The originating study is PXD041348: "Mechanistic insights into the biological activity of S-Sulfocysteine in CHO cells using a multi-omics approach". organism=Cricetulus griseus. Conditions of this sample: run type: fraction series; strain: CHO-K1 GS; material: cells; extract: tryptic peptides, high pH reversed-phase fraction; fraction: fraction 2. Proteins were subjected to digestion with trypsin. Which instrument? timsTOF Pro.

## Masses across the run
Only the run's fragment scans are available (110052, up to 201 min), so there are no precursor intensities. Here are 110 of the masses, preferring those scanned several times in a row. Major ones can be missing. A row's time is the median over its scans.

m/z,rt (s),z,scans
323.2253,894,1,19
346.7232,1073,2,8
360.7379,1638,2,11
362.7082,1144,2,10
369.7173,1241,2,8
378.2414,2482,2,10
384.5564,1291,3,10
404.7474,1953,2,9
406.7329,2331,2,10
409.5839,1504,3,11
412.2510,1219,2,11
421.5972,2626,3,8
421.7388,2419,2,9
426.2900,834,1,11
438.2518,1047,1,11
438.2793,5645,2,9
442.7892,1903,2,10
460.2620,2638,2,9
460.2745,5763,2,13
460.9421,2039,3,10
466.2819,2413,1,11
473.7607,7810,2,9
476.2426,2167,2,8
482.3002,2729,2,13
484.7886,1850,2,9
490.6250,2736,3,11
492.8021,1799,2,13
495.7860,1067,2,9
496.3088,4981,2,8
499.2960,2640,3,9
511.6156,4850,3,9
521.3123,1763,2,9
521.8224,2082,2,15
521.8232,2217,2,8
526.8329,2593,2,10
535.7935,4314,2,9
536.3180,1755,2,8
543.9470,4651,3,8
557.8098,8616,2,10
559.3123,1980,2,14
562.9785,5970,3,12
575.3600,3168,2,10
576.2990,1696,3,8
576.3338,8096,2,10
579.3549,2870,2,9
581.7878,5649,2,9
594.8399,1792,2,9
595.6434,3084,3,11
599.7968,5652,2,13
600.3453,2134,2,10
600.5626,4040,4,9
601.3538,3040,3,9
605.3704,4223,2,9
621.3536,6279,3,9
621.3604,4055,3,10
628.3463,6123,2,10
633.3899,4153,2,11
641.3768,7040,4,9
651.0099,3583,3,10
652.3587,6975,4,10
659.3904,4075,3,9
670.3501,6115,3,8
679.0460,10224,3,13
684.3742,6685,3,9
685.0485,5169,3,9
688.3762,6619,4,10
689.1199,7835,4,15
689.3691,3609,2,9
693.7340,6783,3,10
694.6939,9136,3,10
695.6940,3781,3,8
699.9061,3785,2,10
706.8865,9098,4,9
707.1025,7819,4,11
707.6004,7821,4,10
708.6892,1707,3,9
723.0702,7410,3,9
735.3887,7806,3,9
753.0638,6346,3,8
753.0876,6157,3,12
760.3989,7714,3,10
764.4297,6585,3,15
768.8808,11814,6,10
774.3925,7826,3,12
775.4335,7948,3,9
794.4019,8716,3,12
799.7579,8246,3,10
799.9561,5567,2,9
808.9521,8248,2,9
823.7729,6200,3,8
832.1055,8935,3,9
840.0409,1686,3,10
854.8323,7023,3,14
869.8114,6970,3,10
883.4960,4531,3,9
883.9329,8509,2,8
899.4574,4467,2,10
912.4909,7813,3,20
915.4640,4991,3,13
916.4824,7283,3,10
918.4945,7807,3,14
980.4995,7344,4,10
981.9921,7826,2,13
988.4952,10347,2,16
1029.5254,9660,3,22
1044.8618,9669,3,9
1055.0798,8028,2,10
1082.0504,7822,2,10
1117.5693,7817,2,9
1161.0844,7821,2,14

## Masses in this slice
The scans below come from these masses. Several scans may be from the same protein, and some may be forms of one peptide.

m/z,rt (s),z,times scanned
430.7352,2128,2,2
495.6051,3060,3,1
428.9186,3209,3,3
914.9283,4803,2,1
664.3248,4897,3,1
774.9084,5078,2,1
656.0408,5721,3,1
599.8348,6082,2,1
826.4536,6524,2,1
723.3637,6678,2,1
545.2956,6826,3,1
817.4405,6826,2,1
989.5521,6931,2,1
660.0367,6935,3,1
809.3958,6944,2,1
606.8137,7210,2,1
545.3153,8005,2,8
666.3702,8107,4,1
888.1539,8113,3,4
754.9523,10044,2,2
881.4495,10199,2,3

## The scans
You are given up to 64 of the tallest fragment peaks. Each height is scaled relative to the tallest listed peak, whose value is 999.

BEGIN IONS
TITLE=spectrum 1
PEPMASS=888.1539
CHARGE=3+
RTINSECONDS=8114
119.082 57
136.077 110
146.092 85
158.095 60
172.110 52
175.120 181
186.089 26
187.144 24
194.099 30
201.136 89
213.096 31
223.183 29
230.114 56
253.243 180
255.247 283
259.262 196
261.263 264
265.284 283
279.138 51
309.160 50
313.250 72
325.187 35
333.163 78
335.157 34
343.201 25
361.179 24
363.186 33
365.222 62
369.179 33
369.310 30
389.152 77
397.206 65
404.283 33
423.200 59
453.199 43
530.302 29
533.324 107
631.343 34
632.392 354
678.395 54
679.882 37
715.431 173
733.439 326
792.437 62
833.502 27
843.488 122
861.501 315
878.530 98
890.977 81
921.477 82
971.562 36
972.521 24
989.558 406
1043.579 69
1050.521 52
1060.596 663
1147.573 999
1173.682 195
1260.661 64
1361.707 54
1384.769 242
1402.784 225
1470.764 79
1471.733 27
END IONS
ID: (tmtpro)-VEVTQQALQTLPEENYQVLR
Confidence: 99%
Protein: Rho GTPase-activating protein 1 (Arhgap1, G3GYJ1)
Matched peaks:
y1	175.120
y5	678.395
y6	792.437
y7	921.477
y8	1050.521
y9	1147.573
y10	1260.661
y11	1361.707
b1	404.283
b2	533.324
b3	632.392
b4	733.439
b5	861.501
b6	989.558
b7	1060.596
b8	1173.682
b10	1402.784
y1-NH3	158.095
b4-H2O	715.431
b5-H2O	843.488
b7-NH3	1043.579
b10-H2O	1384.769
a5	833.502
int TQ	230.114
Y immonium	136.077

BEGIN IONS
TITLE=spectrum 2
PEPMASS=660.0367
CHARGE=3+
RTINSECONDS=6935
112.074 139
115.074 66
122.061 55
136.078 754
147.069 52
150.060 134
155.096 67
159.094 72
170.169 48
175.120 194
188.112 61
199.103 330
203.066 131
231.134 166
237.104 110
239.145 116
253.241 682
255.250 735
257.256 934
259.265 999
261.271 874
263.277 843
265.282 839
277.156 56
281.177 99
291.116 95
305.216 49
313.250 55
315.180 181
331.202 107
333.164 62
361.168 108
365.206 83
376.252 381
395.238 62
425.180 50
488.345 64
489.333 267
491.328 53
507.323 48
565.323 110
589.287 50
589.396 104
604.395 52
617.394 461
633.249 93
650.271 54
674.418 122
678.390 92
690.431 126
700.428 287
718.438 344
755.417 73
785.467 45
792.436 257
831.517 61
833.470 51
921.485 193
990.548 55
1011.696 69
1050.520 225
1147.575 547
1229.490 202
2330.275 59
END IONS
Compared with scan 1, the neutral mass is about 684.35 Da lighter. The peaks in common include scan 1's y1, y5, y6, y7, y8 and y9. Moved by the same mass: that scan's b7 to 376.252 (b1 here), b8 to 489.333 (b2 here), b10 to 718.438 (b4 here).
ID: (tmtpro)-ALQTLPEENYQVLR
Confidence: 99%
Protein: Rho GTPase-activating protein 1 (Arhgap1, G3GYJ1)
Matched peaks:
y1	175.120
y5	678.390
y6	792.436
y7	921.485
y8	1050.520
y9	1147.575
b1	376.252
b2	489.333
b3	617.394
b4	718.438
b5	831.517
b4-H2O	700.428
a3	589.396
int PEENY	633.249
Y immonium	136.078
cleaved tag	305.216

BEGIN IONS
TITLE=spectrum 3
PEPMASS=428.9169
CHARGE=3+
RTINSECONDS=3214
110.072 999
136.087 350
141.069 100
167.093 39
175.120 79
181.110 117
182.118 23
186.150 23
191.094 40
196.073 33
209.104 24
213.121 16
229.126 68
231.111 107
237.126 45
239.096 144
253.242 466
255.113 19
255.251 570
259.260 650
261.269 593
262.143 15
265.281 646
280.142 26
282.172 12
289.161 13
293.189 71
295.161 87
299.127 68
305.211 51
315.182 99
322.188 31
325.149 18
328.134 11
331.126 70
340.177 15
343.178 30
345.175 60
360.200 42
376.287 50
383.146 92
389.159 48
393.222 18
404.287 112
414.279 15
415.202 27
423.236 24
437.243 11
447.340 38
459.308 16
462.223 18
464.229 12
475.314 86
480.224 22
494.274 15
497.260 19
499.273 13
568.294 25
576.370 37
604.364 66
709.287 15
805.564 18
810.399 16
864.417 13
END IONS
ID: (tmtpro)-VAELAHANR
Confidence: 99%
Protein: Coiled-coil domain-containing protein 102A (Ccdc102a, A0A8C2MG35)
Matched peaks:
y1	175.120
y2	289.161
y3	360.200
y4	497.260
y5	568.294
b1	404.287
b2	475.314
b3	604.364
y3-NH3	343.178
y4-NH3	480.224
y8-NH3	864.417
a1	376.287
a3	576.370
prec-NH3+++	423.236
int AHA	280.142
int LAH	322.188
H immonium	110.072

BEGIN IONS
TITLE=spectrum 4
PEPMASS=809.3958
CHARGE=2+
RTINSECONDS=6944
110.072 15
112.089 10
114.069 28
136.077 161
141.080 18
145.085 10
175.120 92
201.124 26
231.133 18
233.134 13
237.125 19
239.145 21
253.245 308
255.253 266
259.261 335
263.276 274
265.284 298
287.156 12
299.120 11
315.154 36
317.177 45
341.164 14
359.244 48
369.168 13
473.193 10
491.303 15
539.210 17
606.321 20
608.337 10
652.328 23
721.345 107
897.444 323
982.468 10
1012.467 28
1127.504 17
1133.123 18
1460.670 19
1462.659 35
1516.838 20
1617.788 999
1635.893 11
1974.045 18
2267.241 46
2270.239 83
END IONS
ID: (tmtpro)-WDDPYYDIAR
Confidence: 99%
Protein: Rho GTPase-activating protein 1 (Arhgap1, G3GYJ1)
Matched peaks:
y1	175.120
y3	359.244
y7	897.444
y8	1012.467
y9	1127.504
b1	491.303
b2	606.321
b3	721.345
prec	1617.788
Y immonium	136.077

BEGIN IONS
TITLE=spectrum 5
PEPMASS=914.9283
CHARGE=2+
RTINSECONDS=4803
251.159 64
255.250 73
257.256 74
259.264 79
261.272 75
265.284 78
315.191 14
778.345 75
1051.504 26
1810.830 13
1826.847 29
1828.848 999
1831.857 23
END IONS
ID: (tmtpro)-LC(cam)DGSVDPSSSMGGR
Confidence: 60%
Close rivals: another sequence or form (40%)
Protein: Integrator complex assembly factor BRAT1 (Brat1, A0A8C2MC77), if the peptide is right
Matched peaks:
y8	778.345
b7	1051.504
prec	1828.848

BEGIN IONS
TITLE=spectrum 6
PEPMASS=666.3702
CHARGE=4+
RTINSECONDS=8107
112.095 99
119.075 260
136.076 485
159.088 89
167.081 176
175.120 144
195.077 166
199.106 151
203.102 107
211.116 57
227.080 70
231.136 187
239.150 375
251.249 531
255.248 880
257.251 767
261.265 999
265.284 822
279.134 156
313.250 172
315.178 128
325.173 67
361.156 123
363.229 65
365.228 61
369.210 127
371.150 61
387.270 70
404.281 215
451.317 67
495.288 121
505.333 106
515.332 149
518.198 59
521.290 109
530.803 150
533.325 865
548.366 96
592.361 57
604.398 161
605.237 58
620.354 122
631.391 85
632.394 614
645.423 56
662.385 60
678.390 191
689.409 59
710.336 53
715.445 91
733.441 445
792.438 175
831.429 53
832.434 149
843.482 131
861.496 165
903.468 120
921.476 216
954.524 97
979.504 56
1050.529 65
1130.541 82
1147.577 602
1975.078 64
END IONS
The same neutral mass as scan 1, at another charge and at about the same time. The peaks in common include that scan's b4, b5, y1, y5, y6, y7, y8 and y9.
ID: (tmtpro)-VEVTQQALQTLPEENYQVLR
Confidence: 90%
Protein: Rho GTPase-activating protein 1 (Arhgap1, G3GYJ1)
Matched peaks:
y1	175.120
y3	387.270
y4	515.332
y5	678.390
y6	792.438
y7	921.476
y8	1050.529
y9	1147.577
b1	404.281
b2	533.325
b3	632.394
b4	733.441
b5	861.496
y7-H2O	903.468
y9-NH3	1130.541
b4-H2O	715.445
b5-H2O	843.482
a2	505.333
a3	604.398
Y immonium	136.076

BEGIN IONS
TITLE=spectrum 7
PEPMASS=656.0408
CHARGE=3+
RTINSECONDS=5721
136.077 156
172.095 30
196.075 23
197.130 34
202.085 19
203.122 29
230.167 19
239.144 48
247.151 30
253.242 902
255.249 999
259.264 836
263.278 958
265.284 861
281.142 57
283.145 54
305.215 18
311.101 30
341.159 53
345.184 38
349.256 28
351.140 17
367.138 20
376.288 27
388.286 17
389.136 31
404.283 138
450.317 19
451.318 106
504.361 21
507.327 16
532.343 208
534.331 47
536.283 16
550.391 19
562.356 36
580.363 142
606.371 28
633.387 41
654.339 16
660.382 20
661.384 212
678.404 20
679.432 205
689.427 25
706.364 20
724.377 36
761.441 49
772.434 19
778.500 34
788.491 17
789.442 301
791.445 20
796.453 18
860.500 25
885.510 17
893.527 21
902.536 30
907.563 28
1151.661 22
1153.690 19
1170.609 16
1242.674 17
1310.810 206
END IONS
ID: (tmtpro)-VQEQLGNDVVEK(tmtpro)
Confidence: 99%
Protein: Phosphomannomutase (Pmm2, G3GVN0)
Matched peaks:
y1	451.318
y2	580.363
y3	679.432
y4	778.500
y5	893.527
b1	404.283
b2	532.343
b3	661.384
b4	789.442
b5	902.536
y2-H2O	562.356
b8-H2O	1170.609
a1	376.288
a3	633.387
cleaved tag	305.215

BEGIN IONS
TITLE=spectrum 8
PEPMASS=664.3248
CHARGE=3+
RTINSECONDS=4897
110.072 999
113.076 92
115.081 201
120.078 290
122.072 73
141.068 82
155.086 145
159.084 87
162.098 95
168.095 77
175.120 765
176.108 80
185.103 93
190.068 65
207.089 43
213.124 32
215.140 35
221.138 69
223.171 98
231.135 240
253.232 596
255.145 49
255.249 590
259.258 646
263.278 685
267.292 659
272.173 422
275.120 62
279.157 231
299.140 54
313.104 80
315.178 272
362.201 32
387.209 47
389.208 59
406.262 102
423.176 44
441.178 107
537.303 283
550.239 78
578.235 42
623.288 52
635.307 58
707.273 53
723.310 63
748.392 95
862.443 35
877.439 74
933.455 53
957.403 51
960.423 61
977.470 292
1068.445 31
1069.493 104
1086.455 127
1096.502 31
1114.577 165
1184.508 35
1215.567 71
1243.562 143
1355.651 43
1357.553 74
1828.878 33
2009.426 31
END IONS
ID: (tmtpro)-TMPGGNDHEIFTDPR
Confidence: 99%
Protein: Phosphomannomutase (Pmm2, G3GVN0)
Matched peaks:
y1	175.120
y2	272.173
y5	635.307
y7	877.439
b1	406.262
b2	537.303
b5	748.392
b6	862.443
b7	977.470
b9	1243.562
y2-NH3	255.145
b7-NH3	960.423
b8-H2O	1096.502
a9	1215.567
int PGGNDH	578.235
H immonium	110.072
F immonium	120.078

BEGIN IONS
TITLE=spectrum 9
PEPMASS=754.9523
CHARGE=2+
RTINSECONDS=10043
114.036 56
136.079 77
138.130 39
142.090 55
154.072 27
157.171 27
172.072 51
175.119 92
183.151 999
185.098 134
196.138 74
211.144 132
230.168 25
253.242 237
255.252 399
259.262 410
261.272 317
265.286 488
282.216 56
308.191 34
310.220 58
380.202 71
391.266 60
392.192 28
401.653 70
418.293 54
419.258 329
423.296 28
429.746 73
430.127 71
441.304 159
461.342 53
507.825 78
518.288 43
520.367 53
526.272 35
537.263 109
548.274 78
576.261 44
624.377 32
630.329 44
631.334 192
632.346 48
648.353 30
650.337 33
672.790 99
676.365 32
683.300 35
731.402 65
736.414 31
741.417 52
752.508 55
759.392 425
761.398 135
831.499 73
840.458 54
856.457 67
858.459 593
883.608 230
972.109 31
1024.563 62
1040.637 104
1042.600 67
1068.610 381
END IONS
ID: (tmtpro)-NPDQVPIPIVL
Confidence: 99%
Protein: Rho GTPase-activating protein 1 (Arhgap1, G3GYJ1)
Matched peaks:
y4	441.304
b1	419.258
b3	631.334
b4	759.392
b5	858.459
y4-H2O	423.296
b5-H2O	840.458
a1	391.266
a4	731.402
int PDQVP	537.263

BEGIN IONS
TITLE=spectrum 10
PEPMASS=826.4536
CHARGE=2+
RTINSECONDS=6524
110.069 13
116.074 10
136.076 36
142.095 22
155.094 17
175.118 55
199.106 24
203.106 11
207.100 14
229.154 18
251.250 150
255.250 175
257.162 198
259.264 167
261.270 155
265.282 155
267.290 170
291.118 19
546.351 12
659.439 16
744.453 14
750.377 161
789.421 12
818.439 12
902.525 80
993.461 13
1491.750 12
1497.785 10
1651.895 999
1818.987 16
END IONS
ID: (tmtpro)-QLLQDPESYVR
Confidence: 90%
Protein: Integrator complex assembly factor BRAT1 (Brat1, A0A8C2MC77)
Matched peaks:
y1	175.118
y6	750.377
y8	993.461
b2	546.351
b3	659.439
b5	902.525
y2-NH3	257.162
prec	1651.895
Y immonium	136.076

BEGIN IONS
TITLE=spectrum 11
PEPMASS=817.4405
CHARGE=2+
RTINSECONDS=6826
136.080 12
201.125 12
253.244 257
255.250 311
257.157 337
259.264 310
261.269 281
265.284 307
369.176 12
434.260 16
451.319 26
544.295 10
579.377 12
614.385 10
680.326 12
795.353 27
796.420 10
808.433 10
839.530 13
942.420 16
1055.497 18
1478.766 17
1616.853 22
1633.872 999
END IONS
ID: (tmtpro)-EMDDFLQK(tmtpro)
Confidence: 90%
Protein: Phosphomannomutase (Pmm2, G3GVN0)
Matched peaks:
y1	451.319
y2	579.377
y4	839.530
b1	434.260
b3	680.326
b4	795.353
b5	942.420
b6	1055.497
prec-H2O++	808.433
prec	1633.872

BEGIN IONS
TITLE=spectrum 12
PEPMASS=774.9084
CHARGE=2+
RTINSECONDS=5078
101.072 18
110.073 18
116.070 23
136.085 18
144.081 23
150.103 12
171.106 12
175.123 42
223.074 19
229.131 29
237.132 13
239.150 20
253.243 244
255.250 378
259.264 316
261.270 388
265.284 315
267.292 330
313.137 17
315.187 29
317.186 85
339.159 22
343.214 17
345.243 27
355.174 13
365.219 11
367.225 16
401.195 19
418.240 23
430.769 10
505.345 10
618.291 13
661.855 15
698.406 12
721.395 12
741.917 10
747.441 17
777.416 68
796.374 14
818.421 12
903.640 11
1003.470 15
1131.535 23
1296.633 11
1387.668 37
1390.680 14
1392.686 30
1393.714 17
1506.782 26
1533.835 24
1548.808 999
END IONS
ID: (tmtpro)-LQAENAAEWGR
Confidence: 90%
Protein: Coiled-coil domain-containing protein 102A (Ccdc102a, A0A8C2MG35)
Matched peaks:
y5	618.291
y9	1003.470
y10	1131.535
y3-NH3	401.195
prec	1548.808
Q immonium	101.072

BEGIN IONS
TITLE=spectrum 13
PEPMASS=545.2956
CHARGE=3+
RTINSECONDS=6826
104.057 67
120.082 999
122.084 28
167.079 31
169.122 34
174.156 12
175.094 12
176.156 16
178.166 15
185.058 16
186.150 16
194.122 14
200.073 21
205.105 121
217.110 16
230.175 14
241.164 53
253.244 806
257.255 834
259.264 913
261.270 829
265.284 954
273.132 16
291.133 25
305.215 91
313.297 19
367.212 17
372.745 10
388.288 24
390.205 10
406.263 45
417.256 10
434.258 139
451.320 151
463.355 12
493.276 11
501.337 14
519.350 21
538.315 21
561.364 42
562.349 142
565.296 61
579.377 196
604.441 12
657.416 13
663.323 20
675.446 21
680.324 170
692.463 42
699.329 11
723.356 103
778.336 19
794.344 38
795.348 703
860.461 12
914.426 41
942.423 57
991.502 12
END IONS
Same neutral mass as scan 11, at another charge and at about the same time. Shared peaks include scan 11's b1, b3, b4, b5, y1 and y2.
ID: (tmtpro)-EMDDFLQK(tmtpro)
Confidence: 99%
Protein: Phosphomannomutase (Pmm2, G3GVN0)
Matched peaks:
y1	451.320
y2	579.377
y3	692.463
b1	434.258
b2	565.296
b3	680.324
b4	795.348
b5	942.423
y2-H2O	561.364
y2-NH3	562.349
y3-NH3	675.446
a1	406.263
a5	914.426
F immonium	120.082
cleaved tag	305.215

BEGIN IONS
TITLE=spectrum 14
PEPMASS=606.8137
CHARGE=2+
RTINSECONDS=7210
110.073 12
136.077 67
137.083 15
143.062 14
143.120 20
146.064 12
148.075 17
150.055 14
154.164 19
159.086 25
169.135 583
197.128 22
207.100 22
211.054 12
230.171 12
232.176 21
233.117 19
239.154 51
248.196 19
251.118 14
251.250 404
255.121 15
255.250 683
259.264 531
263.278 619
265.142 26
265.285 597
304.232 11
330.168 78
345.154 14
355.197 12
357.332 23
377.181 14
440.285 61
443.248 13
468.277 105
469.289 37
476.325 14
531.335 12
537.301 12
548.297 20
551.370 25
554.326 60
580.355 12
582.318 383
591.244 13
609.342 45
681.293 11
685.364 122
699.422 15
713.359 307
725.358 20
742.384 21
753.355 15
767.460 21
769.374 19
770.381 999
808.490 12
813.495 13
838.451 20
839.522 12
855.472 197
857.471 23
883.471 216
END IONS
ID: (tmtpro)-YNMGLPVD
Confidence: 98%
Protein: Rho GTPase-activating protein 1 (Arhgap1, G3GYJ1)
Matched peaks:
y2	233.117
y3	330.168
y4	443.248
b1	468.277
b2	582.318
b3	713.359
b4	770.381
b5	883.471
b4-NH3	753.355
a1	440.285
a2	554.326
a3	685.364
a4	742.384
a5	855.472
Y immonium	136.077

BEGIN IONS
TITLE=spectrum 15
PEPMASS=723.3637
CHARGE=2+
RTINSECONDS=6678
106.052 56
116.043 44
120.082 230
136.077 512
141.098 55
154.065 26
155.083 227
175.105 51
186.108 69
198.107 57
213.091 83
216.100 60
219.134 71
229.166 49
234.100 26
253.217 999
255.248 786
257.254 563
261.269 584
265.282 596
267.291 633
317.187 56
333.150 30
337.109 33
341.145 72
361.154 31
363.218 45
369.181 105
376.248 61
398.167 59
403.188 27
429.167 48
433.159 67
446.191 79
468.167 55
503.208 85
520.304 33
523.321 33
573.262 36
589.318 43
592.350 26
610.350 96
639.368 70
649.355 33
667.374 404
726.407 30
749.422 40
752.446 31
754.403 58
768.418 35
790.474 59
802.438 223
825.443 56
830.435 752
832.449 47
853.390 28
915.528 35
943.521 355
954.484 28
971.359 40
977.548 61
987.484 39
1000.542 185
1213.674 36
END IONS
ID: no reliable match

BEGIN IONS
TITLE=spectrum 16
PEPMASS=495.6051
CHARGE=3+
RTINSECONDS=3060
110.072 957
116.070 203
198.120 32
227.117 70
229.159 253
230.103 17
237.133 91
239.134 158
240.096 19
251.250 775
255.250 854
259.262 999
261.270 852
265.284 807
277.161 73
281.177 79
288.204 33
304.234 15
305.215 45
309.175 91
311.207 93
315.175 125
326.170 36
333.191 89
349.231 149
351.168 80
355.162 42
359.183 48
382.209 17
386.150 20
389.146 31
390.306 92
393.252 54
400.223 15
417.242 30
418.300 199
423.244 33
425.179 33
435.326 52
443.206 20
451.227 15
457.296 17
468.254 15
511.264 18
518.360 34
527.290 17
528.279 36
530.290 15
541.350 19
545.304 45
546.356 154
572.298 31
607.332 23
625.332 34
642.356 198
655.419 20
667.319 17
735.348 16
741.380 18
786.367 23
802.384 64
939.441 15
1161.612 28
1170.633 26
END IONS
ID: (tmtpro)-LQHC(cam)PQELR
Confidence: 99%
Protein: Integrator complex assembly factor BRAT1 (Brat1, A0A8C2MC77)
Matched peaks:
y2	288.204
y3	417.242
y4	545.304
y5	642.356
y6	802.384
y7	939.441
b1	418.300
b2	546.356
y3-NH3	400.223
y4-H2O	527.290
y4-NH3	528.279
y5-NH3	625.332
a1	390.306
a2	518.360
a3	655.419
int PQE	355.162
int C(cam)PQ	386.150
H immonium	110.072
cleaved tag	305.215

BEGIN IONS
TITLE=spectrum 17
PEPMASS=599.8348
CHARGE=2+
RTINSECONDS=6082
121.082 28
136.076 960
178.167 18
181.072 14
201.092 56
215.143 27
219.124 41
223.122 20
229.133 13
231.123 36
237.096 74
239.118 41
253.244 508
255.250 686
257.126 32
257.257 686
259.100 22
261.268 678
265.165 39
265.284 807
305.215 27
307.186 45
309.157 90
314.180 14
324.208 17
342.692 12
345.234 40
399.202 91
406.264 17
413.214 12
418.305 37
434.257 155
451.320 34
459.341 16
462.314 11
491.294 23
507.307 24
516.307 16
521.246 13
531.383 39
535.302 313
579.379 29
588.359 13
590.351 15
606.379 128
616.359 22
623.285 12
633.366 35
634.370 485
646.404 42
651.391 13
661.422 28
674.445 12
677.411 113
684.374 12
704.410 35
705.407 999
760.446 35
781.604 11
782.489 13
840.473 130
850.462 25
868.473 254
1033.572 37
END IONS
ID: (tmtpro)-ETVAYLQA
Confidence: 85%
Close rivals: another sequence or form (15%)
Protein: Rho GTPase-activating protein 1 (Arhgap1, G3GYJ1)
Matched peaks:
b1	434.257
b2	535.302
b3	634.370
b4	705.407
b5	868.473
b3-H2O	616.359
b5-H2O	850.462
a1	406.264
a2	507.307
a3	606.379
a4	677.411
a5	840.473
Y immonium	136.076
cleaved tag	305.215

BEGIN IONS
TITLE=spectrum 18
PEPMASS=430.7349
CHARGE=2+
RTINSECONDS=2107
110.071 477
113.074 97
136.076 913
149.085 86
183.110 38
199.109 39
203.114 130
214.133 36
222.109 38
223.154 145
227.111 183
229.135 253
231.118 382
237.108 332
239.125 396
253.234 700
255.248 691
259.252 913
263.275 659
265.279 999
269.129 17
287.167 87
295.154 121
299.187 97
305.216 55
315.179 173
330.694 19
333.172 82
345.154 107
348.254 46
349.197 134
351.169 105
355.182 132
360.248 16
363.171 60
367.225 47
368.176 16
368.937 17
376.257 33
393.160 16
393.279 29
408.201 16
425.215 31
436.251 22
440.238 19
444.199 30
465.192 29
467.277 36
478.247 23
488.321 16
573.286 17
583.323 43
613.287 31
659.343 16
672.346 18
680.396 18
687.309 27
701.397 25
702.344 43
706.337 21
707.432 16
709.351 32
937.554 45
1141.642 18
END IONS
ID: unknown

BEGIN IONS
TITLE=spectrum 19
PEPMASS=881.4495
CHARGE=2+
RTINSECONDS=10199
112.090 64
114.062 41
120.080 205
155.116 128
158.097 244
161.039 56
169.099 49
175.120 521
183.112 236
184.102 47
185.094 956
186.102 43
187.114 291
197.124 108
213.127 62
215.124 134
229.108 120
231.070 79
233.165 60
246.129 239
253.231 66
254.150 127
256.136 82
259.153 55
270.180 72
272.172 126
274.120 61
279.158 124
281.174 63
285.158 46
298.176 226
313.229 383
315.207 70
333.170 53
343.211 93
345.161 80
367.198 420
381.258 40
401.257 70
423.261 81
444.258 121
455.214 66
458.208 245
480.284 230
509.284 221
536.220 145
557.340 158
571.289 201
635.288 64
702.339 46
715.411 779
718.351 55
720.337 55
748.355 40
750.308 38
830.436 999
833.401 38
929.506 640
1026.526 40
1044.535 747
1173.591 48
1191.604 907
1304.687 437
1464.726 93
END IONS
ID: (ac)-AALC(cam)LFDVDGTLTAPR
Confidence: 99%
Protein: Phosphomannomutase (Pmm2, G3GVN0)
Matched peaks:
y1	175.120
y2	272.172
y3	343.211
y4	444.258
y5	557.340
y7	715.411
y8	830.436
y9	929.506
y10	1044.535
y11	1191.604
y12	1304.687
y13	1464.726
b2	185.094
b3	298.176
b4	458.208
b5	571.289
b6	718.351
b7	833.401
y10-H2O	1026.526
y11-H2O	1173.591
a3	270.180
int AP	169.099
int LC(cam)-CO	246.129
int LC(cam)	274.120
int ALC(cam)	345.161
int C(cam)LFD	536.220
F immonium	120.080

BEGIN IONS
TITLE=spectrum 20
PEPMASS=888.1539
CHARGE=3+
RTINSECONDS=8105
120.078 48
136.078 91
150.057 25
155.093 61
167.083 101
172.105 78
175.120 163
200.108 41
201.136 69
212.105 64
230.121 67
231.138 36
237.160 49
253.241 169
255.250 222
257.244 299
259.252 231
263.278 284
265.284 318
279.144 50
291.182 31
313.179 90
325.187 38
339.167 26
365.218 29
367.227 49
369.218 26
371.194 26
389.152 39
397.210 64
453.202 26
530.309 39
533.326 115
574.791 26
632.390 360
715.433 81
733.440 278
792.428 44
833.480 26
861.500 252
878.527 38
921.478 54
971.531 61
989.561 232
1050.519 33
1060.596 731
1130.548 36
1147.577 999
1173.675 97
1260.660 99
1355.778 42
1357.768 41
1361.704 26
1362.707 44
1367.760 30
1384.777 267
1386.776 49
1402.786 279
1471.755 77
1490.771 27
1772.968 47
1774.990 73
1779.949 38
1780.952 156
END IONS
Same precursor as scan 1 and at about the same time. The peaks in common include that scan's b10, y1, y6, y7, y8, y9, y10 and y11.
ID: (tmtpro)-VEVTQQALQTLPEENYQVLR
Confidence: 99%
Protein: Rho GTPase-activating protein 1 (Arhgap1, G3GYJ1)
Matched peaks:
y1	175.120
y6	792.428
y7	921.478
y8	1050.519
y9	1147.577
y10	1260.660
y11	1361.704
b2	533.326
b3	632.390
b4	733.440
b5	861.500
b6	989.561
b7	1060.596
b8	1173.675
b10	1402.786
y9-NH3	1130.548
y12-H2O	1471.755
b4-H2O	715.433
b10-H2O	1384.777
Y immonium	136.078

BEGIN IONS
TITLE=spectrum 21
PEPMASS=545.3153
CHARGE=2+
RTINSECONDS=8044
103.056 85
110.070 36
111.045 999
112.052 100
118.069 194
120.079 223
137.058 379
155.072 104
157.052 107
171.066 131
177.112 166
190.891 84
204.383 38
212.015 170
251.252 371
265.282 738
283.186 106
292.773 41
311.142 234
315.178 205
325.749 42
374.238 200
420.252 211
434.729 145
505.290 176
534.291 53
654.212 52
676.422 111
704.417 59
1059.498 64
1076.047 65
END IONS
ID: no reliable match

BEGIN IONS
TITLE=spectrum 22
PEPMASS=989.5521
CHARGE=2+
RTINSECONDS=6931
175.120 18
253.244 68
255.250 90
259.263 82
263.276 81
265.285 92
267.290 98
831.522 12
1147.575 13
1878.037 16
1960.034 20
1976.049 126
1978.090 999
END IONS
Same neutral mass as scan 2, at another charge and at about the same time. Recurring here: scan 2's b5, y1 and y9.
ID: (tmtpro)-ALQTLPEENYQVLR
Confidence: 60%
Close rivals: another sequence or form (40%)
Protein: Rho GTPase-activating protein 1 (Arhgap1, G3GYJ1), if the peptide is right
Matched peaks:
y1	175.120
y9	1147.575
b5	831.522
prec	1978.090

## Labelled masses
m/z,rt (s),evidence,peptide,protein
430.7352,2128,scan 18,not assigned,-
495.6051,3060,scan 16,(tmtpro)-LQHC(cam)PQELR,Brat1
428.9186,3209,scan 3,(tmtpro)-VAELAHANR,Ccdc102a
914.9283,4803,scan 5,(tmtpro)-LC(cam)DGSVDPSSSMGGR (uncertain),"Brat1, if the peptide is right"
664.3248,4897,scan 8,(tmtpro)-TMPGGNDHEIFTDPR,Pmm2
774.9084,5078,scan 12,(tmtpro)-LQAENAAEWGR,Ccdc102a
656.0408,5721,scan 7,(tmtpro)-VQEQLGNDVVEK(tmtpro),Pmm2
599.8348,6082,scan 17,(tmtpro)-ETVAYLQA,Arhgap1
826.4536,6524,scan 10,(tmtpro)-QLLQDPESYVR,Brat1
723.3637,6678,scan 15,not assigned,-
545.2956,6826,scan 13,(tmtpro)-EMDDFLQK(tmtpro),Pmm2
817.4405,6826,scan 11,(tmtpro)-EMDDFLQK(tmtpro),Pmm2
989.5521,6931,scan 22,(tmtpro)-ALQTLPEENYQVLR (uncertain),"Arhgap1, if the peptide is right"
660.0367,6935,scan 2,(tmtpro)-ALQTLPEENYQVLR,Arhgap1
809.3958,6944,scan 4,(tmtpro)-WDDPYYDIAR,Arhgap1
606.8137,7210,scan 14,(tmtpro)-YNMGLPVD,Arhgap1
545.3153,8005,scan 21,not assigned,-
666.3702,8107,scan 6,(tmtpro)-VEVTQQALQTLPEENYQVLR,Arhgap1
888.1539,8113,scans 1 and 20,(tmtpro)-VEVTQQALQTLPEENYQVLR,Arhgap1
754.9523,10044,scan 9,(tmtpro)-NPDQVPIPIVL,Arhgap1
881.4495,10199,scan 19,(ac)-AALC(cam)LFDVDGTLTAPR,Pmm2

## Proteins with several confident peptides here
- Scans 1, 2, 4, 6, 9, 14, 17 and 20: 6 peptides of Rho GTPase-activating protein 1 (Arhgap1, G3GYJ1). These scans cover residues 60-69, 253-263, 265-272, 297-304 and 350-369 of its 439 residues. Scan 22 may belong here too.
- Scans 3 and 12: 2 peptides of Coiled-coil domain-containing protein 102A (Ccdc102a, A0A8C2MG35). These scans cover residues 349-359 and 435-443 of its 549 residues.
- Scans 7, 8, 11, 13 and 19: 4 peptides of Phosphomannomutase (Pmm2, G3GVN0). These scans cover residues 2-17, 23-30, 48-59 and 207-221 of its 242 residues.
- Scans 10 and 16: 2 peptides of Integrator complex assembly factor BRAT1 (Brat1, A0A8C2MC77). These scans cover residues 329-337 and 576-586 of its 846 residues. Scan 5 may belong here too.